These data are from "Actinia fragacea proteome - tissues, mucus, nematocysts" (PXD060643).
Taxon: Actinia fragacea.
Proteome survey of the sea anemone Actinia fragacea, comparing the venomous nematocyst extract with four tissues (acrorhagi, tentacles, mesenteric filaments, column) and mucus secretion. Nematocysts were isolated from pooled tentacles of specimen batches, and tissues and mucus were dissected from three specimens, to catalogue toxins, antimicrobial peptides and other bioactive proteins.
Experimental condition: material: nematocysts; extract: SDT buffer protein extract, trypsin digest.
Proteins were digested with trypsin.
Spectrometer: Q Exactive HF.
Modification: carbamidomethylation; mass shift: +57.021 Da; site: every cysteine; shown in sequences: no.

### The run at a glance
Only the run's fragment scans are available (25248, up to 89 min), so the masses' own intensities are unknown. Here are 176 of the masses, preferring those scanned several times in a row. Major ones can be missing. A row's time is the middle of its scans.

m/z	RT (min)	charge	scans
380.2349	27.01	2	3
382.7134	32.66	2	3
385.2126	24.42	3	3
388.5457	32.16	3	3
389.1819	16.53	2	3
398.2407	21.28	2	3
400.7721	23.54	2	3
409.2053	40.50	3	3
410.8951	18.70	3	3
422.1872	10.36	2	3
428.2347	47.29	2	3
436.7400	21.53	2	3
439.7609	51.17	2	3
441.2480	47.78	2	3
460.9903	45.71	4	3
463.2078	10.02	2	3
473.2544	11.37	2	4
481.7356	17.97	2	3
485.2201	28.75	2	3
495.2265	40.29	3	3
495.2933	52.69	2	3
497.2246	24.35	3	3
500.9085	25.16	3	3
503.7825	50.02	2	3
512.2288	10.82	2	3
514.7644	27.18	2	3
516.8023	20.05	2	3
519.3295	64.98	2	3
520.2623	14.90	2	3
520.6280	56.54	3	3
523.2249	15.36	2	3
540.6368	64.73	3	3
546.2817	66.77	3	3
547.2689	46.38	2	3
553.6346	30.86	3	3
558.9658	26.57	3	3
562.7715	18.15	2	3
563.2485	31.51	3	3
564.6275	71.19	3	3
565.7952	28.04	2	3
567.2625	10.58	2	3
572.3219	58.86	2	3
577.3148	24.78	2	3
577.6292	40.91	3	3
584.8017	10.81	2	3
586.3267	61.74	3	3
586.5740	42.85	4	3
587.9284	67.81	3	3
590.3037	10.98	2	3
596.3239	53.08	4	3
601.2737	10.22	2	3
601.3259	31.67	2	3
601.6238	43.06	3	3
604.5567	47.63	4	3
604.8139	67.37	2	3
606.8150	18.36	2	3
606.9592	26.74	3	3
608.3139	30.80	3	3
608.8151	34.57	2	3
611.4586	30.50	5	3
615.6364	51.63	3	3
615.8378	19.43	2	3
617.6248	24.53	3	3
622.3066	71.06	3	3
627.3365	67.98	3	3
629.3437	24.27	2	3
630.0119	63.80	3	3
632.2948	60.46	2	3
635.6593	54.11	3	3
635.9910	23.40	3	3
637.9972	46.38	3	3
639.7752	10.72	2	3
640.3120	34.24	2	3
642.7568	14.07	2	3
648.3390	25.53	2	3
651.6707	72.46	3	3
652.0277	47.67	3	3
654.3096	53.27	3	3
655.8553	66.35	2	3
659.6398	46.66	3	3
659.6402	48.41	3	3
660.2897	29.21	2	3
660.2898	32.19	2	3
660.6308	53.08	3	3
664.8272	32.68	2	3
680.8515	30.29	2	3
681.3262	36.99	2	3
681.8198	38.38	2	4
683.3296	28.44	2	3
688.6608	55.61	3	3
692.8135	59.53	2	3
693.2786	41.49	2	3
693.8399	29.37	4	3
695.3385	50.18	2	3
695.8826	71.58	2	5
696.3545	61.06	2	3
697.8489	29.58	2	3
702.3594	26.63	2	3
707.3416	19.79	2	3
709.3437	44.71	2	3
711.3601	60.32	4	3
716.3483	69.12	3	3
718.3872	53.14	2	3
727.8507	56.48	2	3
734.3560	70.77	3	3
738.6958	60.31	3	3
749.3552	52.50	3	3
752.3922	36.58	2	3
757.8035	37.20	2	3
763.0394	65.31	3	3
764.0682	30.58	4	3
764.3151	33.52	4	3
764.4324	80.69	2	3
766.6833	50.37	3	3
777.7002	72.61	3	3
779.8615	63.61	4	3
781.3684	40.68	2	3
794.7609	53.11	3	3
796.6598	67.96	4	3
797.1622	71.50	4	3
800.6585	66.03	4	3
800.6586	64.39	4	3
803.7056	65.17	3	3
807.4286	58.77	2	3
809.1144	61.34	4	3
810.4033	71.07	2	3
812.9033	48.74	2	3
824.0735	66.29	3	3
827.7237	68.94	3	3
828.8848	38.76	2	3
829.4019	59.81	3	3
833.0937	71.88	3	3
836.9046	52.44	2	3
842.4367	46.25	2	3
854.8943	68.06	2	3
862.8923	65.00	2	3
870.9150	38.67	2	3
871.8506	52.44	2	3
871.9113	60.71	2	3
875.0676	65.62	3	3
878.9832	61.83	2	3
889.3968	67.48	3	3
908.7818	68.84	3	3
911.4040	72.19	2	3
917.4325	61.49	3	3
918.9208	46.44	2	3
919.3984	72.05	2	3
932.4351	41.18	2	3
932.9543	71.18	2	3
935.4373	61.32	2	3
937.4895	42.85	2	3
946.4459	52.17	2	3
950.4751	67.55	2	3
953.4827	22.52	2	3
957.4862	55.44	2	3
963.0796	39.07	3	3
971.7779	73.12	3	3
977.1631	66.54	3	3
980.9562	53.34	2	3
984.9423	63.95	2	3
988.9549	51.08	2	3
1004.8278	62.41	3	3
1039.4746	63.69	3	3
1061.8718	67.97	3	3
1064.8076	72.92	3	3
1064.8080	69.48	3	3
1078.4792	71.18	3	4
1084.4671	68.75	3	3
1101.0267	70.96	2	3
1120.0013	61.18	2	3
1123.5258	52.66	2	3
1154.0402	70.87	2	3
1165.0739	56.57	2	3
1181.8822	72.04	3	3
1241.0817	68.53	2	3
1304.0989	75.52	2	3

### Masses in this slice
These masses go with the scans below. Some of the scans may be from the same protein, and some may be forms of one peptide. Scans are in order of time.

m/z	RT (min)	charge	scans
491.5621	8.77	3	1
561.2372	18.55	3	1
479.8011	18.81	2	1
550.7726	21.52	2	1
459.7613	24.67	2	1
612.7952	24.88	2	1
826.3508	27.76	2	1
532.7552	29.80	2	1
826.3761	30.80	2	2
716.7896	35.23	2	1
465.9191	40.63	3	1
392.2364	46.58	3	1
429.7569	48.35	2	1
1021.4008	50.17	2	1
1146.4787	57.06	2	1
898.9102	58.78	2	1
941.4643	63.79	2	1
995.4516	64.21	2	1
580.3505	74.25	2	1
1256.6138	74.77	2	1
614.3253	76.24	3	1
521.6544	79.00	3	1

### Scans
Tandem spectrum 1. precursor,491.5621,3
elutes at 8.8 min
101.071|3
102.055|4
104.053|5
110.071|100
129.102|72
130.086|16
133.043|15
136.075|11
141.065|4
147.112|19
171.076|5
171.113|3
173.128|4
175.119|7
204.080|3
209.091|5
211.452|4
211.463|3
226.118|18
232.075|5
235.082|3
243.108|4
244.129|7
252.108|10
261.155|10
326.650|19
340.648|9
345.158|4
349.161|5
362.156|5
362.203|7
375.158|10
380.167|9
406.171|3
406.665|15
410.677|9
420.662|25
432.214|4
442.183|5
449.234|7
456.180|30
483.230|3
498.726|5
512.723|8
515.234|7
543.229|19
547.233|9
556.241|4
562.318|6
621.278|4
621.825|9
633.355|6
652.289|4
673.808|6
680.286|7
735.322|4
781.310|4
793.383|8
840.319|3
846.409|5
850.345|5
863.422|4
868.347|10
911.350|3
Best hit: LEDM[+15.9949]ENYLSNTK [55%]
Labelled peaks:
101.071|3 = none
102.055|4 = Imm-E
104.053|5 = Imm-M
110.071|100 = none
129.102|72 = y1-H2O+
130.086|16 = y1-NH3+
133.043|15 = none
136.075|11 = Imm-Y
141.065|4 = none
147.112|19 = y1+
171.076|5 = none
171.113|3 = none
173.128|4 = none
175.119|7 = none
204.080|3 = none
209.091|5 = none
211.452|4 = none
211.463|3 = none
226.118|18 = none
232.075|5 = none
235.082|3 = none
243.108|4 = none
244.129|7 = none
252.108|10 = none
261.155|10 = none
326.650|19 = none
340.648|9 = none
345.158|4 = none
349.161|5 = none
362.156|5 = none
362.203|7 = y3+
375.158|10 = none
380.167|9 = none
406.171|3 = none
406.665|15 = none
410.677|9 = none
420.662|25 = none
432.214|4 = none
442.183|5 = none
449.234|7 = y4+
456.180|30 = none
483.230|3 = none
498.726|5 = none
512.723|8 = none
515.234|7 = none
543.229|19 = none
547.233|9 = none
556.241|4 = none
562.318|6 = y5+
621.278|4 = none
621.825|9 = none
633.355|6 = none
652.289|4 = none
673.808|6 = none
680.286|7 = y11++
735.322|4 = none
781.310|4 = none
793.383|8 = none
840.319|3 = none
846.409|5 = none
850.345|5 = none
863.422|4 = none
868.347|10 = none
911.350|3 = b7+

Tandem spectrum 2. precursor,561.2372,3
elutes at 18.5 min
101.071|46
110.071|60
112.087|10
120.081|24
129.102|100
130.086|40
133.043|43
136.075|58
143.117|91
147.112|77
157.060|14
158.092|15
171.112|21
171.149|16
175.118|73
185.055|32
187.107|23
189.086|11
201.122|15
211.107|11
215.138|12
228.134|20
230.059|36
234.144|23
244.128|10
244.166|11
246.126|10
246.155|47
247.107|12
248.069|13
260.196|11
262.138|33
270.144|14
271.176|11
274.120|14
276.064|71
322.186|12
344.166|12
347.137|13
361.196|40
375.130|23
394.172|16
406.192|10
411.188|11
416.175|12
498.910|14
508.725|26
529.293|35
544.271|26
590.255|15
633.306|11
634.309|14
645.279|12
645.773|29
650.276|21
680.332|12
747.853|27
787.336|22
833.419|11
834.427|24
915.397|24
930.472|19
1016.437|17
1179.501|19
Best hit: CDVQYTGAHCEVDK [99%]
Labelled peaks:
101.071|46 = Imm-Q
110.071|60 = Imm-H
112.087|10 = none
120.081|24 = none
129.102|100 = y1-H2O+
130.086|40 = y1-NH3+
133.043|43 = a1+
136.075|58 = Imm-Y
143.117|91 = none
147.112|77 = y1+
157.060|14 = none
158.092|15 = none
171.112|21 = none
171.149|16 = none
175.118|73 = none
185.055|32 = none
187.107|23 = none
189.086|11 = none
201.122|15 = none
211.107|11 = none
215.138|12 = none
228.134|20 = none
230.059|36 = none
234.144|23 = none
244.128|10 = y2-H2O+
244.166|11 = none
246.126|10 = none
246.155|47 = none
247.107|12 = none
248.069|13 = a2+
260.196|11 = none
262.138|33 = y2+
270.144|14 = none
271.176|11 = none
274.120|14 = none
276.064|71 = b2+
322.186|12 = none
344.166|12 = none
347.137|13 = a3+
361.196|40 = none
375.130|23 = b3+
394.172|16 = y6++
406.192|10 = none
411.188|11 = none
416.175|12 = none
498.910|14 = none
508.725|26 = y9++
529.293|35 = none
544.271|26 = none
590.255|15 = y10++
633.306|11 = none
634.309|14 = none
645.279|12 = y11-H2O++
645.773|29 = y11-NH3++
650.276|21 = y5+
680.332|12 = none
747.853|27 = none
787.336|22 = y6+
833.419|11 = none
834.427|24 = none
915.397|24 = y8+
930.472|19 = none
1016.437|17 = y9+
1179.501|19 = y10+

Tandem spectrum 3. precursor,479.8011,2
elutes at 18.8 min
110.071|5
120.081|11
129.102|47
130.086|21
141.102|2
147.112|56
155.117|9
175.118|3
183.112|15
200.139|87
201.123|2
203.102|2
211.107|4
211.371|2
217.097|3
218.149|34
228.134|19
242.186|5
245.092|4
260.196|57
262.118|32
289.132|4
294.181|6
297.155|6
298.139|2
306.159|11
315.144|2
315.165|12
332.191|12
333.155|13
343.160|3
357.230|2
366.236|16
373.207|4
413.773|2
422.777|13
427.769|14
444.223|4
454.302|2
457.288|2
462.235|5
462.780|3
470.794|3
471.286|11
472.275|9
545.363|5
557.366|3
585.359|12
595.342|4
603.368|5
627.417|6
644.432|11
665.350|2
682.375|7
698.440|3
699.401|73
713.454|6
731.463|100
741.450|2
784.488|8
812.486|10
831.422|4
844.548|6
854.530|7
Best hit: LNSTILGLK [35%]
Labelled peaks:
110.071|5 = none
120.081|11 = none
129.102|47 = y1-H2O+
130.086|21 = y1-NH3+
141.102|2 = none
147.112|56 = y1+
155.117|9 = none
175.118|3 = none
183.112|15 = none
200.139|87 = a2+
201.123|2 = none
203.102|2 = none
211.107|4 = b2-NH3+
211.371|2 = none
217.097|3 = none
218.149|34 = none
228.134|19 = b2+
242.186|5 = y2-H2O+
245.092|4 = none
260.196|57 = y2+
262.118|32 = none
289.132|4 = none
294.181|6 = none
297.155|6 = b3-H2O+
298.139|2 = b3-NH3+
306.159|11 = none
315.144|2 = none
315.165|12 = b3+
332.191|12 = none
333.155|13 = none
343.160|3 = none
357.230|2 = y7-H2O++
366.236|16 = y7++
373.207|4 = none
413.773|2 = none
422.777|13 = none
427.769|14 = none
444.223|4 = none
454.302|2 = none
457.288|2 = none
462.235|5 = none
462.780|3 = none
470.794|3 = parent-H2O++
471.286|11 = parent-NH3++
472.275|9 = none
545.363|5 = none
557.366|3 = none
585.359|12 = none
595.342|4 = none
603.368|5 = none
627.417|6 = none
644.432|11 = y6+
665.350|2 = none
682.375|7 = b7-NH3+
698.440|3 = none
699.401|73 = b7+
713.454|6 = y7-H2O+
731.463|100 = y7+
741.450|2 = none
784.488|8 = a8+
812.486|10 = b8+
831.422|4 = none
844.548|6 = none
854.530|7 = none

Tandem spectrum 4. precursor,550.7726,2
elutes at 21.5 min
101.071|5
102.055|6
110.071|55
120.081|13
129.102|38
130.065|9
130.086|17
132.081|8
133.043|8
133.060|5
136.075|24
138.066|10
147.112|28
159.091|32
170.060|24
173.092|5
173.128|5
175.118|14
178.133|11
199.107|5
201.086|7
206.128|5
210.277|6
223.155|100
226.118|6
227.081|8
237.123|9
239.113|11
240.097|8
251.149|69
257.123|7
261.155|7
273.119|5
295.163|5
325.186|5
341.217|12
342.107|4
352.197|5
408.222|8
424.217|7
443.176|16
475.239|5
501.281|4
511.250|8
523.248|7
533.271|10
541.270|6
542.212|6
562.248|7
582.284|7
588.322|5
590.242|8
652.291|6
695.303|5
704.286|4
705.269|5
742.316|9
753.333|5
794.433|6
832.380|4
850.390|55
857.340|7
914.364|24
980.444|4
Best hit: HLPTEDFNK [99%]
Labelled peaks:
101.071|5 = none
102.055|6 = Imm-E
110.071|55 = Imm-H
120.081|13 = Imm-F
129.102|38 = y1-H2O+
130.065|9 = none
130.086|17 = y1-NH3+
132.081|8 = none
133.043|8 = none
133.060|5 = none
136.075|24 = none
138.066|10 = none
147.112|28 = y1+
159.091|32 = none
170.060|24 = none
173.092|5 = none
173.128|5 = none
175.118|14 = none
178.133|11 = none
199.107|5 = internal-PT
201.086|7 = none
206.128|5 = none
210.277|6 = none
223.155|100 = a2+
226.118|6 = none
227.081|8 = none
237.123|9 = none
239.113|11 = none
240.097|8 = none
251.149|69 = b2+
257.123|7 = none
261.155|7 = y2+
273.119|5 = none
295.163|5 = none
325.186|5 = none
341.217|12 = none
342.107|4 = none
352.197|5 = none
408.222|8 = y3+
424.217|7 = none
443.176|16 = internal-PTED
475.239|5 = none
501.281|4 = none
511.250|8 = none
523.248|7 = y4+
533.271|10 = none
541.270|6 = none
542.212|6 = none
562.248|7 = none
582.284|7 = none
588.322|5 = none
590.242|8 = internal-PTEDF
652.291|6 = y5+
695.303|5 = none
704.286|4 = internal-PTEDFN
705.269|5 = none
742.316|9 = none
753.333|5 = y6+
794.433|6 = none
832.380|4 = y7-H2O+
850.390|55 = y7+
857.340|7 = none
914.364|24 = none
980.444|4 = none

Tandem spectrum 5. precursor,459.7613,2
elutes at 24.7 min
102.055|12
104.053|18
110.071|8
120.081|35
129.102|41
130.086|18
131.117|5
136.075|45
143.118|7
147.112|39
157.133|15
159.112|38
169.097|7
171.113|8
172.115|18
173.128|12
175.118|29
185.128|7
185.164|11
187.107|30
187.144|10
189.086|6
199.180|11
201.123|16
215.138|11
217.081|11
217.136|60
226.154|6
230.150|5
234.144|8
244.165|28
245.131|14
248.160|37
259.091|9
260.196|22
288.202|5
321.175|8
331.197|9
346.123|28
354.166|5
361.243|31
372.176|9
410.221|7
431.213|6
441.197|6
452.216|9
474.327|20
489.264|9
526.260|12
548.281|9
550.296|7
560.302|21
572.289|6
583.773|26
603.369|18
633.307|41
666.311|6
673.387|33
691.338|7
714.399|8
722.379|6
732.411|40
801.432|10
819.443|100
Best hit: VSEEILTK [99%]
Labelled peaks:
102.055|12 = Imm-E
104.053|18 = none
110.071|8 = none
120.081|35 = none
129.102|41 = y1-H2O+
130.086|18 = y1-NH3+
131.117|5 = none
136.075|45 = none
143.118|7 = none
147.112|39 = y1+
157.133|15 = none
159.112|38 = a2+
169.097|7 = b2-H2O+
171.113|8 = none
172.115|18 = none
173.128|12 = none
175.118|29 = none
185.128|7 = none
185.164|11 = none
187.107|30 = b2+
187.144|10 = none
189.086|6 = none
199.180|11 = none
201.123|16 = none
215.138|11 = none
217.081|11 = none
217.136|60 = none
226.154|6 = none
230.150|5 = y2-H2O+
234.144|8 = none
244.165|28 = none
245.131|14 = none
248.160|37 = y2+
259.091|9 = none
260.196|22 = none
288.202|5 = none
321.175|8 = none
331.197|9 = none
346.123|28 = internal-SEE
354.166|5 = internal-EEI-H2O
361.243|31 = y3+
372.176|9 = internal-EEI
410.221|7 = y7++
431.213|6 = none
441.197|6 = none
452.216|9 = none
474.327|20 = y4+
489.264|9 = none
526.260|12 = none
548.281|9 = none
550.296|7 = none
560.302|21 = none
572.289|6 = none
583.773|26 = none
603.369|18 = y5+
633.307|41 = none
666.311|6 = none
673.387|33 = none
691.338|7 = none
714.399|8 = y6-H2O+
722.379|6 = none
732.411|40 = y6+
801.432|10 = y7-H2O+
819.443|100 = y7+

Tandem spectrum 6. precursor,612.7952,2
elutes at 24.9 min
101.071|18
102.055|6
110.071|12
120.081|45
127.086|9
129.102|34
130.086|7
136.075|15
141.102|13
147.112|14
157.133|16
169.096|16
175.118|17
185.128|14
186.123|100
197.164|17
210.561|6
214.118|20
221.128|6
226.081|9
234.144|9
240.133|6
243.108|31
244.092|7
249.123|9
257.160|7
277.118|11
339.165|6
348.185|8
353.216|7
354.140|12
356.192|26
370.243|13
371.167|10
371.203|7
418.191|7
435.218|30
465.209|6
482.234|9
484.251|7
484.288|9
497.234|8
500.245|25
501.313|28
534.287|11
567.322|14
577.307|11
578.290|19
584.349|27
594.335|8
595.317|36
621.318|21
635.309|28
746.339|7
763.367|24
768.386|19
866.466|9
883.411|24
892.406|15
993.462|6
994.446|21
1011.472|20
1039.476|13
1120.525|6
Best hit: NVQDFSVSNSK [99%]
Labelled peaks:
101.071|18 = Imm-Q
102.055|6 = none
110.071|12 = none
120.081|45 = Imm-F
127.086|9 = none
129.102|34 = y1-H2O+
130.086|7 = y1-NH3+
136.075|15 = none
141.102|13 = none
147.112|14 = y1+
157.133|16 = none
169.096|16 = none
175.118|17 = none
185.128|14 = none
186.123|100 = a2+
197.164|17 = none
210.561|6 = none
214.118|20 = b2+
221.128|6 = none
226.081|9 = none
234.144|9 = y2+
240.133|6 = none
243.108|31 = none
244.092|7 = none
249.123|9 = none
257.160|7 = none
277.118|11 = none
339.165|6 = none
348.185|8 = y3+
353.216|7 = none
354.140|12 = none
356.192|26 = none
370.243|13 = none
371.167|10 = none
371.203|7 = none
418.191|7 = y4-NH3+
435.218|30 = y4+
465.209|6 = none
482.234|9 = none
484.251|7 = none
484.288|9 = none
497.234|8 = y9-H2O++
500.245|25 = none
501.313|28 = none
534.287|11 = y5+
567.322|14 = none
577.307|11 = none
578.290|19 = none
584.349|27 = none
594.335|8 = none
595.317|36 = none
621.318|21 = y6+
635.309|28 = none
746.339|7 = none
763.367|24 = none
768.386|19 = y7+
866.466|9 = none
883.411|24 = y8+
892.406|15 = none
993.462|6 = y9-H2O+
994.446|21 = y9-NH3+
1011.472|20 = y9+
1039.476|13 = none
1120.525|6 = none
Likely also present: ALFEQGSSSAAR, 2+, precursor 612.30. Ions: y1+ = 175.118; b2+ = 185.128; y6+ = 578.290; y7+ = 635.309; y8+ = 763.367; y9+ = 892.406; y10+ = 1039.476

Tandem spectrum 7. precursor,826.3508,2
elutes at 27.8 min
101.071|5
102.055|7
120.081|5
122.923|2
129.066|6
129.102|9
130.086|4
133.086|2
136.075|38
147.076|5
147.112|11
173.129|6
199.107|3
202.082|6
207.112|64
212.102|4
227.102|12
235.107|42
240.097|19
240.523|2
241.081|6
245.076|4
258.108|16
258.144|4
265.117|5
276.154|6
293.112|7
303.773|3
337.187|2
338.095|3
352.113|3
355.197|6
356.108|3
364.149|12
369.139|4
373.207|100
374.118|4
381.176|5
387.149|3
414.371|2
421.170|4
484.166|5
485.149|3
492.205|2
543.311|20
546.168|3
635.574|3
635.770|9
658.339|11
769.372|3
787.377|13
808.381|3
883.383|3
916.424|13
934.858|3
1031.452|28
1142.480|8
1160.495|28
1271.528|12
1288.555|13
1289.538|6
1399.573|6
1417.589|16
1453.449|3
Best hit: AYEQEDEEDGLPEK [99%]
Labelled peaks:
101.071|5 = Imm-Q
102.055|7 = Imm-E
120.081|5 = none
122.923|2 = none
129.066|6 = none
129.102|9 = y1-H2O+
130.086|4 = y1-NH3+
133.086|2 = none
136.075|38 = Imm-Y
147.076|5 = none
147.112|11 = y1+
173.129|6 = none
199.107|3 = internal-PE-CO
202.082|6 = none
207.112|64 = a2+
212.102|4 = none
227.102|12 = internal-PE
235.107|42 = b2+
240.097|19 = internal-EQ-H2O
240.523|2 = none
241.081|6 = none
245.076|4 = internal-ED
258.108|16 = internal-EQ
258.144|4 = y2-H2O+
265.117|5 = internal-YE-CO
276.154|6 = y2+
293.112|7 = internal-YE
303.773|3 = none
337.187|2 = none
338.095|3 = none
352.113|3 = none
355.197|6 = y3-H2O+
356.108|3 = internal-EDE-H2O
364.149|12 = b3+
369.139|4 = internal-EQE-H2O
373.207|100 = y3+
374.118|4 = internal-EDE
381.176|5 = none
387.149|3 = internal-EQE
414.371|2 = none
421.170|4 = internal-YEQ
484.166|5 = none
485.149|3 = none
492.205|2 = b4+
543.311|20 = y5+
546.168|3 = none
635.574|3 = none
635.770|9 = y11-H2O++
658.339|11 = y6+
769.372|3 = y7-H2O+
787.377|13 = y7+
808.381|3 = none
883.383|3 = none
916.424|13 = y8+
934.858|3 = none
1031.452|28 = y9+
1142.480|8 = y10-H2O+
1160.495|28 = y10+
1271.528|12 = y11-NH3+
1288.555|13 = y11+
1289.538|6 = none
1399.573|6 = y12-H2O+
1417.589|16 = y12+
1453.449|3 = none

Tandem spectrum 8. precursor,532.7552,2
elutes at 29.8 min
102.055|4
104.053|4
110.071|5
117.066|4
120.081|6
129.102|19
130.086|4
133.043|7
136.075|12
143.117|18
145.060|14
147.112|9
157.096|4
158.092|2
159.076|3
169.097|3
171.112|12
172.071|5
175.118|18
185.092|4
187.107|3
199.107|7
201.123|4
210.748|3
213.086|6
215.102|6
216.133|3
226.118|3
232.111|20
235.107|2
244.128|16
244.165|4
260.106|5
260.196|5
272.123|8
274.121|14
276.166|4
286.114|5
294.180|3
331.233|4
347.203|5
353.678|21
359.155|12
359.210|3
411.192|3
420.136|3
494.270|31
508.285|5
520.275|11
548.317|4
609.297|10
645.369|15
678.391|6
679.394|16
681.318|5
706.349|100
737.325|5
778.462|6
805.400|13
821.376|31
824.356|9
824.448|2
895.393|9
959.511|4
Best hit: SGVDPDFATR [99%]
Labelled peaks:
102.055|4 = none
104.053|4 = none
110.071|5 = none
117.066|4 = a2+
120.081|6 = Imm-F
129.102|19 = internal-GV-CO
130.086|4 = none
133.043|7 = none
136.075|12 = none
143.117|18 = none
145.060|14 = b2+
147.112|9 = none
157.096|4 = internal-GV
158.092|2 = y1-NH3+
159.076|3 = none
169.097|3 = none
171.112|12 = none
172.071|5 = none
175.118|18 = y1+
185.092|4 = internal-DP-CO
187.107|3 = internal-VD-CO
199.107|7 = none
201.123|4 = none
210.748|3 = none
213.086|6 = internal-DP
215.102|6 = internal-VD
216.133|3 = a3+
226.118|3 = b3-H2O+
232.111|20 = none
235.107|2 = none
244.128|16 = b3+
244.165|4 = none
260.106|5 = none
260.196|5 = none
272.123|8 = internal-GVD
274.121|14 = none
276.166|4 = y2+
286.114|5 = none
294.180|3 = none
331.233|4 = none
347.203|5 = y3+
353.678|21 = y6++
359.155|12 = b4+
359.210|3 = none
411.192|3 = y7++
420.136|3 = none
494.270|31 = y4+
508.285|5 = none
520.275|11 = none
548.317|4 = none
609.297|10 = y5+
645.369|15 = none
678.391|6 = none
679.394|16 = none
681.318|5 = none
706.349|100 = y6+
737.325|5 = none
778.462|6 = none
805.400|13 = none
821.376|31 = y7+
824.356|9 = none
824.448|2 = none
895.393|9 = none
959.511|4 = none
Likely also present: GLASGCPEFK, 2+, precursor 533.26. Ions: y1+ = 147.112; b2+ = 171.112; y2+ = 294.180; y4+ = 520.275; y6+ = 737.325; y7+ = 824.356; y8+ = 895.393

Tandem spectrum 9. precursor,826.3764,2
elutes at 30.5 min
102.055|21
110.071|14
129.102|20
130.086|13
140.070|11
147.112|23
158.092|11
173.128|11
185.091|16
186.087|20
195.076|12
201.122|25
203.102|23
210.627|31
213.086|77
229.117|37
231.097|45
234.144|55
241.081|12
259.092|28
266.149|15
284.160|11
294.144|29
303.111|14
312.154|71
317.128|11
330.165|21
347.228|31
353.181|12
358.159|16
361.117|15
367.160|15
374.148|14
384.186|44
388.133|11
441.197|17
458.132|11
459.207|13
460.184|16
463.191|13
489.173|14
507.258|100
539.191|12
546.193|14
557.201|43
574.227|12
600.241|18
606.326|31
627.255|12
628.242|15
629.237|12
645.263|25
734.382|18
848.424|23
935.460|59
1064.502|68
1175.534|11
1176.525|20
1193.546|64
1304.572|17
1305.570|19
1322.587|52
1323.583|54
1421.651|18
Best hit: no confident match

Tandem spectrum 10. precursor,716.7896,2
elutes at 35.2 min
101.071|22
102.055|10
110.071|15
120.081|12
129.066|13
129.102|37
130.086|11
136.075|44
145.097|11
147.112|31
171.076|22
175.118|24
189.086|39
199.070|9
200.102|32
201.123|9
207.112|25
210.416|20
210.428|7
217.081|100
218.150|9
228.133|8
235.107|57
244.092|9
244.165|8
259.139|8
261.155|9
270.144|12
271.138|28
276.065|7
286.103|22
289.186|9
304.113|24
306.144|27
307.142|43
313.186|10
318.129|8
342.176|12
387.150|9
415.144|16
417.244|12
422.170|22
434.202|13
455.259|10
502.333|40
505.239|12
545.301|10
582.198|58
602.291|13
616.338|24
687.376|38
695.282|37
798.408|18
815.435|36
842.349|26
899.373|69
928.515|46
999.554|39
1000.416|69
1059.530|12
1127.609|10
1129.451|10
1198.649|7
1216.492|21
Best hit: TDSETGFLCDCK [99%]
Labelled peaks:
101.071|22 = none
102.055|10 = Imm-E
110.071|15 = none
120.081|12 = Imm-F
129.066|13 = none
129.102|37 = y1-H2O+
130.086|11 = y1-NH3+
136.075|44 = none
145.097|11 = none
147.112|31 = y1+
171.076|22 = none
175.118|24 = none
189.086|39 = a2+
199.070|9 = b2-H2O+
200.102|32 = none
201.123|9 = none
207.112|25 = none
210.416|20 = none
210.428|7 = none
217.081|100 = b2+
218.150|9 = none
228.133|8 = none
235.107|57 = none
244.092|9 = none
244.165|8 = none
259.139|8 = none
261.155|9 = none
270.144|12 = none
271.138|28 = none
276.065|7 = internal-CD
286.103|22 = b3-H2O+
289.186|9 = none
304.113|24 = b3+
306.144|27 = none
307.142|43 = y2+
313.186|10 = none
318.129|8 = internal-SET
342.176|12 = none
387.150|9 = none
415.144|16 = b4-H2O+
417.244|12 = none
422.170|22 = y3+
434.202|13 = none
455.259|10 = none
502.333|40 = none
505.239|12 = none
545.301|10 = none
582.198|58 = y4+
602.291|13 = none
616.338|24 = none
687.376|38 = none
695.282|37 = y5+
798.408|18 = none
815.435|36 = none
842.349|26 = y6+
899.373|69 = y7+
928.515|46 = none
999.554|39 = none
1000.416|69 = y8+
1059.530|12 = none
1127.609|10 = none
1129.451|10 = y9+
1198.649|7 = none
1216.492|21 = y10+
Likely also present: YAAQALQAAQQAAK, 2+, precursor 716.88. Ions: y2+ = 218.150; b2+ = 235.107; y3+ = 289.186; b3+ = 306.144; y4+ = 417.244; b4+ = 434.202; b5+ = 505.239; y5+ = 545.301; y6+ = 616.338; y7+ = 687.376; y8+ = 815.435; y9+ = 928.515; y10+ = 999.554; y11+ = 1127.609; y12+ = 1198.649

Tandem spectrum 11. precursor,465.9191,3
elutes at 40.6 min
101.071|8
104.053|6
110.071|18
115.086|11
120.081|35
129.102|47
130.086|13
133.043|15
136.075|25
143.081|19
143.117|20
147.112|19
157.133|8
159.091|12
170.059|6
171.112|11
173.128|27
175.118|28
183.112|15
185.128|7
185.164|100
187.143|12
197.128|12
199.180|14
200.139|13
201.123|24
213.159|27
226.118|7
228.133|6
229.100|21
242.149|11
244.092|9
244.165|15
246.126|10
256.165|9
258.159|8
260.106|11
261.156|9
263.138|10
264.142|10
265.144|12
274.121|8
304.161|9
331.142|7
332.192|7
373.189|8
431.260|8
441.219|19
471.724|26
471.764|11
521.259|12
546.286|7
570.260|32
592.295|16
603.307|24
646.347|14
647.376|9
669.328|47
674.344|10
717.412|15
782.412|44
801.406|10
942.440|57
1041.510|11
Best hit: VIAAVCLVEHER [99%]
Labelled peaks:
101.071|8 = none
104.053|6 = none
110.071|18 = Imm-H
115.086|11 = internal-AA-CO
120.081|35 = none
129.102|47 = none
130.086|13 = none
133.043|15 = Imm-C(cam)
136.075|25 = none
143.081|19 = internal-AA
143.117|20 = internal-AV-CO
147.112|19 = none
157.133|8 = internal-IA-CO
159.091|12 = none
170.059|6 = none
171.112|11 = internal-AV
173.128|27 = none
175.118|28 = y1+
183.112|15 = none
185.128|7 = internal-IA
185.164|100 = a2+
187.143|12 = none
197.128|12 = none
199.180|14 = none
200.139|13 = none
201.123|24 = none
213.159|27 = b2+
226.118|7 = none
228.133|6 = none
229.100|21 = none
242.149|11 = internal-AAV
244.092|9 = none
244.165|15 = none
246.126|10 = internal-CL-CO
256.165|9 = internal-IAA
258.159|8 = none
260.106|11 = internal-VC
261.156|9 = none
263.138|10 = none
264.142|10 = none
265.144|12 = none
274.121|8 = internal-CL
304.161|9 = y2+
331.142|7 = internal-AVC
332.192|7 = none
373.189|8 = internal-VCL
431.260|8 = none
441.219|19 = y3+
471.724|26 = y7++
471.764|11 = none
521.259|12 = y8++
546.286|7 = none
570.260|32 = y4+
592.295|16 = y10++
603.307|24 = none
646.347|14 = none
647.376|9 = none
669.328|47 = y5+
674.344|10 = none
717.412|15 = none
782.412|44 = y6+
801.406|10 = none
942.440|57 = y7+
1041.510|11 = y8+

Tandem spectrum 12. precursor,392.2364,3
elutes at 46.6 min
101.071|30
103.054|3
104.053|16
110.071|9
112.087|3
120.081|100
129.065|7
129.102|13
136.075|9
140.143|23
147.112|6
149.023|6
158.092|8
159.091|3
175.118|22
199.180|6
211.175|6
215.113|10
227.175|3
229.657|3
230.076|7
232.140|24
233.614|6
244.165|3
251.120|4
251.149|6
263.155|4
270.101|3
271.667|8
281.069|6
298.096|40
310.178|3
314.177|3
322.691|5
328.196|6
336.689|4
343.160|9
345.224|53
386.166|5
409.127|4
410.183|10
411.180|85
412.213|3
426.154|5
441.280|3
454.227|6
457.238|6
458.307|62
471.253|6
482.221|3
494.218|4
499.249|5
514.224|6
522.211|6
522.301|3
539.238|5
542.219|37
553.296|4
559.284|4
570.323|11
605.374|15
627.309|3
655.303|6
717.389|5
Best hit: VKDNLFLLGR [98%]
Labelled peaks:
101.071|30 = none
103.054|3 = none
104.053|16 = none
110.071|9 = none
112.087|3 = Imm-R-NH3
120.081|100 = Imm-F
129.065|7 = none
129.102|13 = none
136.075|9 = none
140.143|23 = none
147.112|6 = none
149.023|6 = none
158.092|8 = y1-NH3+
159.091|3 = none
175.118|22 = y1+
199.180|6 = internal-LL-CO
211.175|6 = none
215.113|10 = y2-NH3+
227.175|3 = internal-LL
229.657|3 = y4++
230.076|7 = internal-DN
232.140|24 = y2+
233.614|6 = none
244.165|3 = none
251.120|4 = none
251.149|6 = none
263.155|4 = none
270.101|3 = none
271.667|8 = none
281.069|6 = none
298.096|40 = none
310.178|3 = none
314.177|3 = none
322.691|5 = none
328.196|6 = y3-NH3+
336.689|4 = none
343.160|9 = internal-DNL
345.224|53 = y3+
386.166|5 = none
409.127|4 = none
410.183|10 = none
411.180|85 = none
412.213|3 = none
426.154|5 = none
441.280|3 = y4-NH3+
454.227|6 = none
457.238|6 = b4+
458.307|62 = y4+
471.253|6 = internal-KDNL
482.221|3 = none
494.218|4 = none
499.249|5 = none
514.224|6 = none
522.211|6 = none
522.301|3 = none
539.238|5 = none
542.219|37 = none
553.296|4 = b5-NH3+
559.284|4 = none
570.323|11 = b5+
605.374|15 = y5+
627.309|3 = none
655.303|6 = none
717.389|5 = b6+

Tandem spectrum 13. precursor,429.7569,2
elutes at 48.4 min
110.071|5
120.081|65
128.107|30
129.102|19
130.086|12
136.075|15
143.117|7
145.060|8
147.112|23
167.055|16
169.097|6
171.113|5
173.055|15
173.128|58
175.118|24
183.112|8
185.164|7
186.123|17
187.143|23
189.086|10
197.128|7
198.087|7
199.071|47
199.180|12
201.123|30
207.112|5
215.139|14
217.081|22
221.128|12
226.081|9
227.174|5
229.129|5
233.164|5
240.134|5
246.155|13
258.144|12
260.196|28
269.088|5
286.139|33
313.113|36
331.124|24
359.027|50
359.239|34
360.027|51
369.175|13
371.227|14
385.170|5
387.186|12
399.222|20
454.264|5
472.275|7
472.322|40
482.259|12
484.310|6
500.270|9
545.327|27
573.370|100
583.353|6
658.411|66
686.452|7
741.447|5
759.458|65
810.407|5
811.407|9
Best hit: DGLTLLAR [99%]
Labelled peaks:
110.071|5 = none
120.081|65 = none
128.107|30 = none
129.102|19 = none
130.086|12 = none
136.075|15 = none
143.117|7 = none
145.060|8 = a2+
147.112|23 = none
167.055|16 = none
169.097|6 = none
171.113|5 = none
173.055|15 = b2+
173.128|58 = none
175.118|24 = y1+
183.112|8 = none
185.164|7 = none
186.123|17 = none
187.143|23 = none
189.086|10 = none
197.128|7 = none
198.087|7 = none
199.071|47 = none
199.180|12 = none
201.123|30 = none
207.112|5 = none
215.139|14 = none
217.081|22 = none
221.128|12 = none
226.081|9 = none
227.174|5 = none
229.129|5 = y2-NH3+
233.164|5 = none
240.134|5 = none
246.155|13 = y2+
258.144|12 = a3+
260.196|28 = none
269.088|5 = none
286.139|33 = b3+
313.113|36 = none
331.124|24 = none
359.027|50 = none
359.239|34 = y3+
360.027|51 = none
369.175|13 = b4-H2O+
371.227|14 = none
385.170|5 = none
387.186|12 = b4+
399.222|20 = none
454.264|5 = none
472.275|7 = a5+
472.322|40 = y4+
482.259|12 = b5-H2O+
484.310|6 = none
500.270|9 = b5+
545.327|27 = none
573.370|100 = y5+
583.353|6 = none
658.411|66 = none
686.452|7 = y6+
741.447|5 = none
759.458|65 = none
810.407|5 = none
811.407|9 = none

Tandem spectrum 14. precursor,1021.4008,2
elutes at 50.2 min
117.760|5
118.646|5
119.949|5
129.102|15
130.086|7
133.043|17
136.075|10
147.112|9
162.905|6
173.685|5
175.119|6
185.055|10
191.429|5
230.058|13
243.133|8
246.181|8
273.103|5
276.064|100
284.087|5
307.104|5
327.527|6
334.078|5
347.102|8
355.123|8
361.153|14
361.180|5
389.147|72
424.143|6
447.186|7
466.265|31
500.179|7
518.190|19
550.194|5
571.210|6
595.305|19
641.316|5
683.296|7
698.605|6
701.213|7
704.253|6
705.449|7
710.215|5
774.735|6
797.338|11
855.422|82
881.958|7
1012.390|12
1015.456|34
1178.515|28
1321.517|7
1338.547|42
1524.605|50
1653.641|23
Best hit: CDLEGECYCPYEGYVK [99%]
Labelled peaks:
117.760|5 = none
118.646|5 = none
119.949|5 = none
129.102|15 = y1-H2O+
130.086|7 = y1-NH3+
133.043|17 = a1+
136.075|10 = Imm-Y
147.112|9 = y1+
162.905|6 = none
173.685|5 = none
175.119|6 = none
185.055|10 = none
191.429|5 = none
230.058|13 = none
243.133|8 = internal-LE
246.181|8 = y2+
273.103|5 = none
276.064|100 = b2+
284.087|5 = none
307.104|5 = none
327.527|6 = none
334.078|5 = none
347.102|8 = internal-GEC
355.123|8 = none
361.153|14 = a3+
361.180|5 = none
389.147|72 = b3+
424.143|6 = none
447.186|7 = internal-PYEG
466.265|31 = y4+
500.179|7 = b4-H2O+
518.190|19 = b4+
550.194|5 = internal-CPYE
571.210|6 = none
595.305|19 = y5+
641.316|5 = none
683.296|7 = none
698.605|6 = none
701.213|7 = none
704.253|6 = b6+
705.449|7 = none
710.215|5 = none
774.735|6 = none
797.338|11 = none
855.422|82 = y7+
881.958|7 = none
1012.390|12 = parent-H2O++
1015.456|34 = y8+
1178.515|28 = y9+
1321.517|7 = y10-NH3+
1338.547|42 = y10+
1524.605|50 = y12+
1653.641|23 = y13+

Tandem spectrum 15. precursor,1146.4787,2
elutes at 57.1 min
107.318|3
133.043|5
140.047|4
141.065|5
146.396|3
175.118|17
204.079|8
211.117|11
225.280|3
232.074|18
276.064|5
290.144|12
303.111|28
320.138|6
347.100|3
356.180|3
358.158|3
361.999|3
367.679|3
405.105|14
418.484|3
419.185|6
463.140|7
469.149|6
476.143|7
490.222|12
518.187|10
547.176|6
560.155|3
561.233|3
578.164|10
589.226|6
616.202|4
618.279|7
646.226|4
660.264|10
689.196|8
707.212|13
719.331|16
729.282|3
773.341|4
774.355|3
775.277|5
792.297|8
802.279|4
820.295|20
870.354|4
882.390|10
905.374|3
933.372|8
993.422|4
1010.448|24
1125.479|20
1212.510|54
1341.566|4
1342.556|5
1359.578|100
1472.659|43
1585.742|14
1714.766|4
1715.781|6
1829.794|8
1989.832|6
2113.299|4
Best hit: unidentified

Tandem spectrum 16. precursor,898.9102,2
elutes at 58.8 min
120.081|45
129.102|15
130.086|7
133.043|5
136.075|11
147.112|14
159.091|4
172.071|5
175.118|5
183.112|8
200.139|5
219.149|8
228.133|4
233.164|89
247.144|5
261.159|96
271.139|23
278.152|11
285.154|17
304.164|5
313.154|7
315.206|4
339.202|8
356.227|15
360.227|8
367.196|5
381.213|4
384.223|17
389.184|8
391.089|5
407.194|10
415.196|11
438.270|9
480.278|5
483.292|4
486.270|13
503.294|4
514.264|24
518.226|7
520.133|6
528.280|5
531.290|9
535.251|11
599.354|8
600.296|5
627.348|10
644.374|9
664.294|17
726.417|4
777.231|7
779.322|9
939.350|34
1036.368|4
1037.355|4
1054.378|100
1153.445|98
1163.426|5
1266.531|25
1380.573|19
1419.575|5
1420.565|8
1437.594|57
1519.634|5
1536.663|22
Best hit: LFVGNLVDCDEQEMK [99%]
Labelled peaks:
120.081|45 = Imm-F
129.102|15 = y1-H2O+
130.086|7 = y1-NH3+
133.043|5 = Imm-C(cam)
136.075|11 = none
147.112|14 = y1+
159.091|4 = none
172.071|5 = internal-GN
175.118|5 = none
183.112|8 = none
200.139|5 = internal-NL-CO
219.149|8 = internal-FV-CO
228.133|4 = internal-NL
233.164|89 = a2+
247.144|5 = internal-FV
261.159|96 = b2+
271.139|23 = internal-VGN
278.152|11 = y2+
285.154|17 = internal-GNL
304.164|5 = internal-FVG
313.154|7 = none
315.206|4 = none
339.202|8 = none
356.227|15 = none
360.227|8 = b3+
367.196|5 = none
381.213|4 = none
384.223|17 = internal-VGNL
389.184|8 = y3-H2O+
391.089|5 = internal-DCD
407.194|10 = y3+
415.196|11 = none
438.270|9 = none
480.278|5 = none
483.292|4 = none
486.270|13 = none
503.294|4 = a5+
514.264|24 = b5-NH3+
518.226|7 = y4-NH3+
520.133|6 = internal-DCDE
528.280|5 = none
531.290|9 = b5+
535.251|11 = y4+
599.354|8 = none
600.296|5 = none
627.348|10 = b6-NH3+
644.374|9 = b6+
664.294|17 = y5+
726.417|4 = b7-NH3+
777.231|7 = none
779.322|9 = y6+
939.350|34 = y7+
1036.368|4 = y8-H2O+
1037.355|4 = y8-NH3+
1054.378|100 = y8+
1153.445|98 = y9+
1163.426|5 = none
1266.531|25 = y10+
1380.573|19 = y11+
1419.575|5 = y12-H2O+
1420.565|8 = y12-NH3+
1437.594|57 = y12+
1519.634|5 = y13-NH3+
1536.663|22 = y13+

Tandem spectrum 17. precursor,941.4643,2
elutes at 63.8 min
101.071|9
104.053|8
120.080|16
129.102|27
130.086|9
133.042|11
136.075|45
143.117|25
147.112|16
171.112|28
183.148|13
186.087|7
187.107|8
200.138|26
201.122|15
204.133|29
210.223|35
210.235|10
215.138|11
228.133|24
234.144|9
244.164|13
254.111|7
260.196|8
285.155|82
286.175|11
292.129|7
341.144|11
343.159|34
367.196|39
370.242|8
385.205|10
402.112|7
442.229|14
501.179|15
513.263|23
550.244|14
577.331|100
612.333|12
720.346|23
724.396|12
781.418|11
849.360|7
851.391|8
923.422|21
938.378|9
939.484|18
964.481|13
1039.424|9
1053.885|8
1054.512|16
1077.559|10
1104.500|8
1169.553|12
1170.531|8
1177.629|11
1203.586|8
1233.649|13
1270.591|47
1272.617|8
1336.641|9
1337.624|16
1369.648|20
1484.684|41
Best hit: AVNIDVTDDGTGFPIYGK [99%]
Labelled peaks:
101.071|9 = none
104.053|8 = none
120.080|16 = Imm-F
129.102|27 = y1-H2O+
130.086|9 = y1-NH3+
133.042|11 = none
136.075|45 = Imm-Y
143.117|25 = a2+
147.112|16 = y1+
171.112|28 = b2+
183.148|13 = none
186.087|7 = none
187.107|8 = y2-NH3+
200.138|26 = internal-NI-CO
201.122|15 = internal-VT
204.133|29 = y2+
210.223|35 = none
210.235|10 = none
215.138|11 = none
228.133|24 = internal-NI
234.144|9 = none
244.164|13 = none
254.111|7 = none
260.196|8 = none
285.155|82 = b3+
286.175|11 = none
292.129|7 = none
341.144|11 = none
343.159|34 = internal-NID
367.196|39 = y3+
370.242|8 = none
385.205|10 = none
402.112|7 = none
442.229|14 = internal-VNID
501.179|15 = none
513.263|23 = b5+
550.244|14 = none
577.331|100 = y5+
612.333|12 = b6+
720.346|23 = none
724.396|12 = y6+
781.418|11 = y7+
849.360|7 = none
851.391|8 = none
923.422|21 = none
938.378|9 = none
939.484|18 = y9+
964.481|13 = none
1039.424|9 = none
1053.885|8 = none
1054.512|16 = y10+
1077.559|10 = none
1104.500|8 = none
1169.553|12 = y11+
1170.531|8 = none
1177.629|11 = none
1203.586|8 = none
1233.649|13 = none
1270.591|47 = y12+
1272.617|8 = none
1336.641|9 = none
1337.624|16 = none
1369.648|20 = y13+
1484.684|41 = y14+

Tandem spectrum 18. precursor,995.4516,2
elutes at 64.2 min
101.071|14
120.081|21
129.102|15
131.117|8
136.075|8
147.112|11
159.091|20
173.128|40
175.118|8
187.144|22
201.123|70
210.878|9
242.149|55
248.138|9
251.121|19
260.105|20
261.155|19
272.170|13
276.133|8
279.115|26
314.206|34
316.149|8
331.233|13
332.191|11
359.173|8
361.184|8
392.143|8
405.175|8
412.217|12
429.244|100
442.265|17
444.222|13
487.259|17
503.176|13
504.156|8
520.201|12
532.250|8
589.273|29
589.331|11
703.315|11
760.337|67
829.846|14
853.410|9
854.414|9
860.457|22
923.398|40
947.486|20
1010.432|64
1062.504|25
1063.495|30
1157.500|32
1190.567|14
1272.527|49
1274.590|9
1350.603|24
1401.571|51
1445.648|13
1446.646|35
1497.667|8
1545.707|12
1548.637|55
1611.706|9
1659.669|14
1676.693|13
Best hit: unknown

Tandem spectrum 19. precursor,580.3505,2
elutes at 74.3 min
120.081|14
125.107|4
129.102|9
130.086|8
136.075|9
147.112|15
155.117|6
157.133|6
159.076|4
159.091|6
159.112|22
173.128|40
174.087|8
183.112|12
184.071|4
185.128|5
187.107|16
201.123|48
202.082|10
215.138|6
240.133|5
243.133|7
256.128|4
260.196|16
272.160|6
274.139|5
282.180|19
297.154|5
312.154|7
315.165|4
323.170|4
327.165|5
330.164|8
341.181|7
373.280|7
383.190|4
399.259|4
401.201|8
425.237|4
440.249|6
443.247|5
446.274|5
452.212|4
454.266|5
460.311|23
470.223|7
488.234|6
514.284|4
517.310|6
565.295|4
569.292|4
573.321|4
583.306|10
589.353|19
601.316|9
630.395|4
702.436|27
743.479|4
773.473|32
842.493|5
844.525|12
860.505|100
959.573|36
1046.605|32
Best hit: LSVSALESLLK [99%]
Labelled peaks:
120.081|14 = none
125.107|4 = none
129.102|9 = y1-H2O+
130.086|8 = y1-NH3+
136.075|9 = none
147.112|15 = y1+
155.117|6 = none
157.133|6 = internal-AL-CO
159.076|4 = internal-SA
159.091|6 = none
159.112|22 = internal-SV-CO
173.128|40 = a2+
174.087|8 = none
183.112|12 = b2-H2O+
184.071|4 = none
185.128|5 = internal-AL
187.107|16 = internal-SV
201.123|48 = b2+
202.082|10 = none
215.138|6 = internal-LE-CO
240.133|5 = none
243.133|7 = internal-LE
256.128|4 = internal-SVS-H2O
260.196|16 = y2+
272.160|6 = internal-SAL
274.139|5 = internal-SVS
282.180|19 = b3-H2O+
297.154|5 = none
312.154|7 = internal-LES-H2O
315.165|4 = none
323.170|4 = none
327.165|5 = none
330.164|8 = internal-LES
341.181|7 = none
373.280|7 = y3+
383.190|4 = none
399.259|4 = none
401.201|8 = internal-SALE
425.237|4 = none
440.249|6 = b5-H2O+
443.247|5 = internal-LESL
446.274|5 = none
452.212|4 = none
454.266|5 = none
460.311|23 = y4+
470.223|7 = none
488.234|6 = none
514.284|4 = none
517.310|6 = none
565.295|4 = none
569.292|4 = none
573.321|4 = none
583.306|10 = none
589.353|19 = y5+
601.316|9 = none
630.395|4 = none
702.436|27 = y6+
743.479|4 = none
773.473|32 = y7+
842.493|5 = y8-H2O+
844.525|12 = none
860.505|100 = y8+
959.573|36 = y9+
1046.605|32 = y10+

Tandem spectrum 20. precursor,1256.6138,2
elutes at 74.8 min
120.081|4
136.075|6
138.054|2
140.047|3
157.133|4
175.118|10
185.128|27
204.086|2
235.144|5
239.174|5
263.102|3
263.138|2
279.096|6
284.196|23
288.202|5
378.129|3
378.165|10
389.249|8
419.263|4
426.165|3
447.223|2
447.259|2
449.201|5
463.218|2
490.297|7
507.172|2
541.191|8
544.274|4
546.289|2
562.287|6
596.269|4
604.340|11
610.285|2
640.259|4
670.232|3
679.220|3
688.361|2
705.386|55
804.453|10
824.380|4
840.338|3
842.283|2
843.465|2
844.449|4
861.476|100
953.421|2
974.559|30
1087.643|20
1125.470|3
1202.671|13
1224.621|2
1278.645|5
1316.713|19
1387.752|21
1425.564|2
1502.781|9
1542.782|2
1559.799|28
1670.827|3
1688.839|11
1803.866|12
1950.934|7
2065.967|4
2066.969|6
Best hit: IAVYDFDEGDANDLIGVTNTTLR [99%]
Labelled peaks:
120.081|4 = Imm-F
136.075|6 = Imm-Y
138.054|2 = none
140.047|3 = none
157.133|4 = a2+
175.118|10 = y1+
185.128|27 = b2+
204.086|2 = none
235.144|5 = internal-VY-CO
239.174|5 = none
263.102|3 = internal-DF
263.138|2 = internal-VY
279.096|6 = internal-YD
284.196|23 = b3+
288.202|5 = y2+
378.129|3 = internal-DFD
378.165|10 = internal-VYD
389.249|8 = y3+
419.263|4 = a4+
426.165|3 = internal-YDF
447.223|2 = none
447.259|2 = b4+
449.201|5 = internal-AVYD
463.218|2 = none
490.297|7 = y4+
507.172|2 = internal-DFDE
541.191|8 = internal-YDFD
544.274|4 = b5-H2O+
546.289|2 = none
562.287|6 = b5+
596.269|4 = none
604.340|11 = y5+
610.285|2 = none
640.259|4 = none
670.232|3 = none
679.220|3 = none
688.361|2 = y6-NH3+
705.386|55 = y6+
804.453|10 = y7+
824.380|4 = b7+
840.338|3 = none
842.283|2 = none
843.465|2 = y8-H2O+
844.449|4 = y8-NH3+
861.476|100 = y8+
953.421|2 = b8+
974.559|30 = y9+
1087.643|20 = y10+
1125.470|3 = b10+
1202.671|13 = y11+
1224.621|2 = none
1278.645|5 = none
1316.713|19 = y12+
1387.752|21 = y13+
1425.564|2 = b13+
1502.781|9 = y14+
1542.782|2 = y15-NH3+
1559.799|28 = y15+
1670.827|3 = y16-H2O+
1688.839|11 = y16+
1803.866|12 = y17+
1950.934|7 = y18+
2065.967|4 = y19+
2066.969|6 = y19+ isotope

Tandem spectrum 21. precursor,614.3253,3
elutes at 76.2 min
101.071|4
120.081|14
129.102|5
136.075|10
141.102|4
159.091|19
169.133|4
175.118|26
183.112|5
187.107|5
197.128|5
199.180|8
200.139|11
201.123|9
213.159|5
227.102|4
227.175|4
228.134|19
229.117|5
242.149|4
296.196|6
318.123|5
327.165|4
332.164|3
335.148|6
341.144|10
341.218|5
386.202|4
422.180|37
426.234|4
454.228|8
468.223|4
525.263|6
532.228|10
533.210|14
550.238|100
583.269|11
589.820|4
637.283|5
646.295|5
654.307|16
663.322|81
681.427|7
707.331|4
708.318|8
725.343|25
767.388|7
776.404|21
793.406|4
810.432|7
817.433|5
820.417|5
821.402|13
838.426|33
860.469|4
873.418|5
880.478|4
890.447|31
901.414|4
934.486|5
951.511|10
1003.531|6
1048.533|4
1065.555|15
Best hit: APENLEALLNLLQSCR [99%]
Labelled peaks:
101.071|4 = Imm-Q
120.081|14 = none
129.102|5 = none
136.075|10 = none
141.102|4 = a2+
159.091|19 = none
169.133|4 = none
175.118|26 = y1+
183.112|5 = none
187.107|5 = none
197.128|5 = none
199.180|8 = internal-LL-CO
200.139|11 = internal-NL-CO
201.123|9 = none
213.159|5 = none
227.102|4 = internal-PE
227.175|4 = internal-LL
228.134|19 = internal-NL
229.117|5 = none
242.149|4 = internal-LQ
296.196|6 = none
318.123|5 = y2-NH3+
327.165|4 = none
332.164|3 = y5++
335.148|6 = y2+
341.144|10 = internal-PEN
341.218|5 = internal-LLN
386.202|4 = none
422.180|37 = y3+
426.234|4 = none
454.228|8 = internal-PENL
468.223|4 = none
525.263|6 = b5+
532.228|10 = y4-H2O+
533.210|14 = y4-NH3+
550.238|100 = y4+
583.269|11 = internal-PENLE
589.820|4 = none
637.283|5 = b6-NH3+
646.295|5 = y5-NH3+
654.307|16 = b6+
663.322|81 = y5+
681.427|7 = none
707.331|4 = b7-H2O+
708.318|8 = b7-NH3+
725.343|25 = b7+
767.388|7 = none
776.404|21 = y6+
793.406|4 = none
810.432|7 = a8+
817.433|5 = none
820.417|5 = b8-H2O+
821.402|13 = b8-NH3+
838.426|33 = b8+
860.469|4 = none
873.418|5 = y7-NH3+
880.478|4 = none
890.447|31 = y7+
901.414|4 = none
934.486|5 = b9-NH3+
951.511|10 = b9+
1003.531|6 = y8+
1048.533|4 = b10-NH3+
1065.555|15 = b10+

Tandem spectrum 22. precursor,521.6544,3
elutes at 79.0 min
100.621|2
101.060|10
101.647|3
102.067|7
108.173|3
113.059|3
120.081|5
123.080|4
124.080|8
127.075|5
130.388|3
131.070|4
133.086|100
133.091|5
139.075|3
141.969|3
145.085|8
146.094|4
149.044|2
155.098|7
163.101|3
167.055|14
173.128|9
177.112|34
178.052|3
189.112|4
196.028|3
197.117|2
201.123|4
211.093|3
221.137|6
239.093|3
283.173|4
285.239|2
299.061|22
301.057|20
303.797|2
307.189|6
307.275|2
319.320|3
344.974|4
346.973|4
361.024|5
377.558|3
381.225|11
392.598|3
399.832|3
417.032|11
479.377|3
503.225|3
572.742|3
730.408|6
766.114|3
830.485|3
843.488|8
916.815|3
Best hit: none found

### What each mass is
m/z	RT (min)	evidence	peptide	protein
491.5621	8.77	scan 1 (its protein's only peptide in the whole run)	LEDM[+15.9949]ENYLSNTK (uncertain)	Kinesin-like protein (A0A6P8HPS2), if the peptide is right (rests on one peptide)
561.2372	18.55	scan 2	CDVQYTGAHCEVDK	Fibropellin-1-like isoform X1 (A0A6P8IZ07)
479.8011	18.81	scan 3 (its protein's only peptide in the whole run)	LNSTILGLK (only a guess)	Uncharacterized protein LOC116304679 (A0A6P8IW34), if the peptide is right (rests on one peptide)
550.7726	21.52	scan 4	HLPTEDFNK	Protein diaphanous homolog 2-like isoform X2 (A0A6P8HSG3)
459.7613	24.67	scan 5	VSEEILTK	Protein diaphanous homolog 2-like isoform X2 (A0A6P8HSG3)
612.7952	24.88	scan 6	NVQDFSVSNSK	Signal peptidase complex subunit 3 (A0A6P8HHV1)
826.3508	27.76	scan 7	AYEQEDEEDGLPEK	Paraspeckle component 1-like (A0A6P8H8D3)
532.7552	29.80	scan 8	SGVDPDFATR	Protein diaphanous homolog 2-like isoform X2 (A0A6P8HSG3)
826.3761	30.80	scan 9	not assigned	-
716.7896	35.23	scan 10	TDSETGFLCDCK	Fibropellin-1-like isoform X1 (A0A6P8IZ07)
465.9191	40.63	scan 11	VIAAVCLVEHER	Protein diaphanous homolog 2-like isoform X2 (A0A6P8HSG3)
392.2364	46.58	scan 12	VKDNLFLLGR	Paraspeckle component 1-like (A0A6P8H8D3)
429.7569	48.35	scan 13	DGLTLLAR	Protein diaphanous homolog 2-like isoform X2 (A0A6P8HSG3)
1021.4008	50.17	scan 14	CDLEGECYCPYEGYVK	Fibropellin-1-like isoform X1 (A0A6P8IZ07)
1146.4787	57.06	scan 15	not assigned	-
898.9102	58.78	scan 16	LFVGNLVDCDEQEMK	Paraspeckle component 1-like (A0A6P8H8D3)
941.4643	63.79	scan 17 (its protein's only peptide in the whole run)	AVNIDVTDDGTGFPIYGK	Uncharacterized protein LOC116303762 (A0A6P8ISL7) (rests on one peptide)
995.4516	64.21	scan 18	not assigned	-
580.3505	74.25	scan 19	LSVSALESLLK	Protein diaphanous homolog 2-like isoform X2 (A0A6P8HSG3)
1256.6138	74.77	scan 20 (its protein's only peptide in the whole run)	IAVYDFDEGDANDLIGVTNTTLR	Copine-3 (A0A6P8J029) (rests on one peptide)
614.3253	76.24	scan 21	APENLEALLNLLQSCR	Protein diaphanous homolog 2-like isoform X2 (A0A6P8HSG3)
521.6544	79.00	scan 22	not assigned	-

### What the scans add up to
- Scans 2, 10 and 14: 3 peptides of Fibropellin-1-like isoform X1 (LOC116306791, A0A6P8IZ07, Actinia tenebrosa). These scans cover residues 234-245, 583-598 and 714-727 of its 1157 residues.
- Scans 4, 5, 8, 11, 13, 19 and 21: 7 peptides of Protein diaphanous homolog 2-like isoform X2 (LOC116294643, A0A6P8HSG3, Actinia tenebrosa). These scans cover residues 68-76, 138-153, 219-226, 242-253, 420-429, 727-737 and 891-898 of its 1139 residues.
- Scans 7, 12 and 16: 3 peptides of Paraspeckle component 1-like (LOC116289899, A0A6P8H8D3, Actinia tenebrosa). These scans cover residues 78-92, 209-218 and 227-240 of its 488 residues.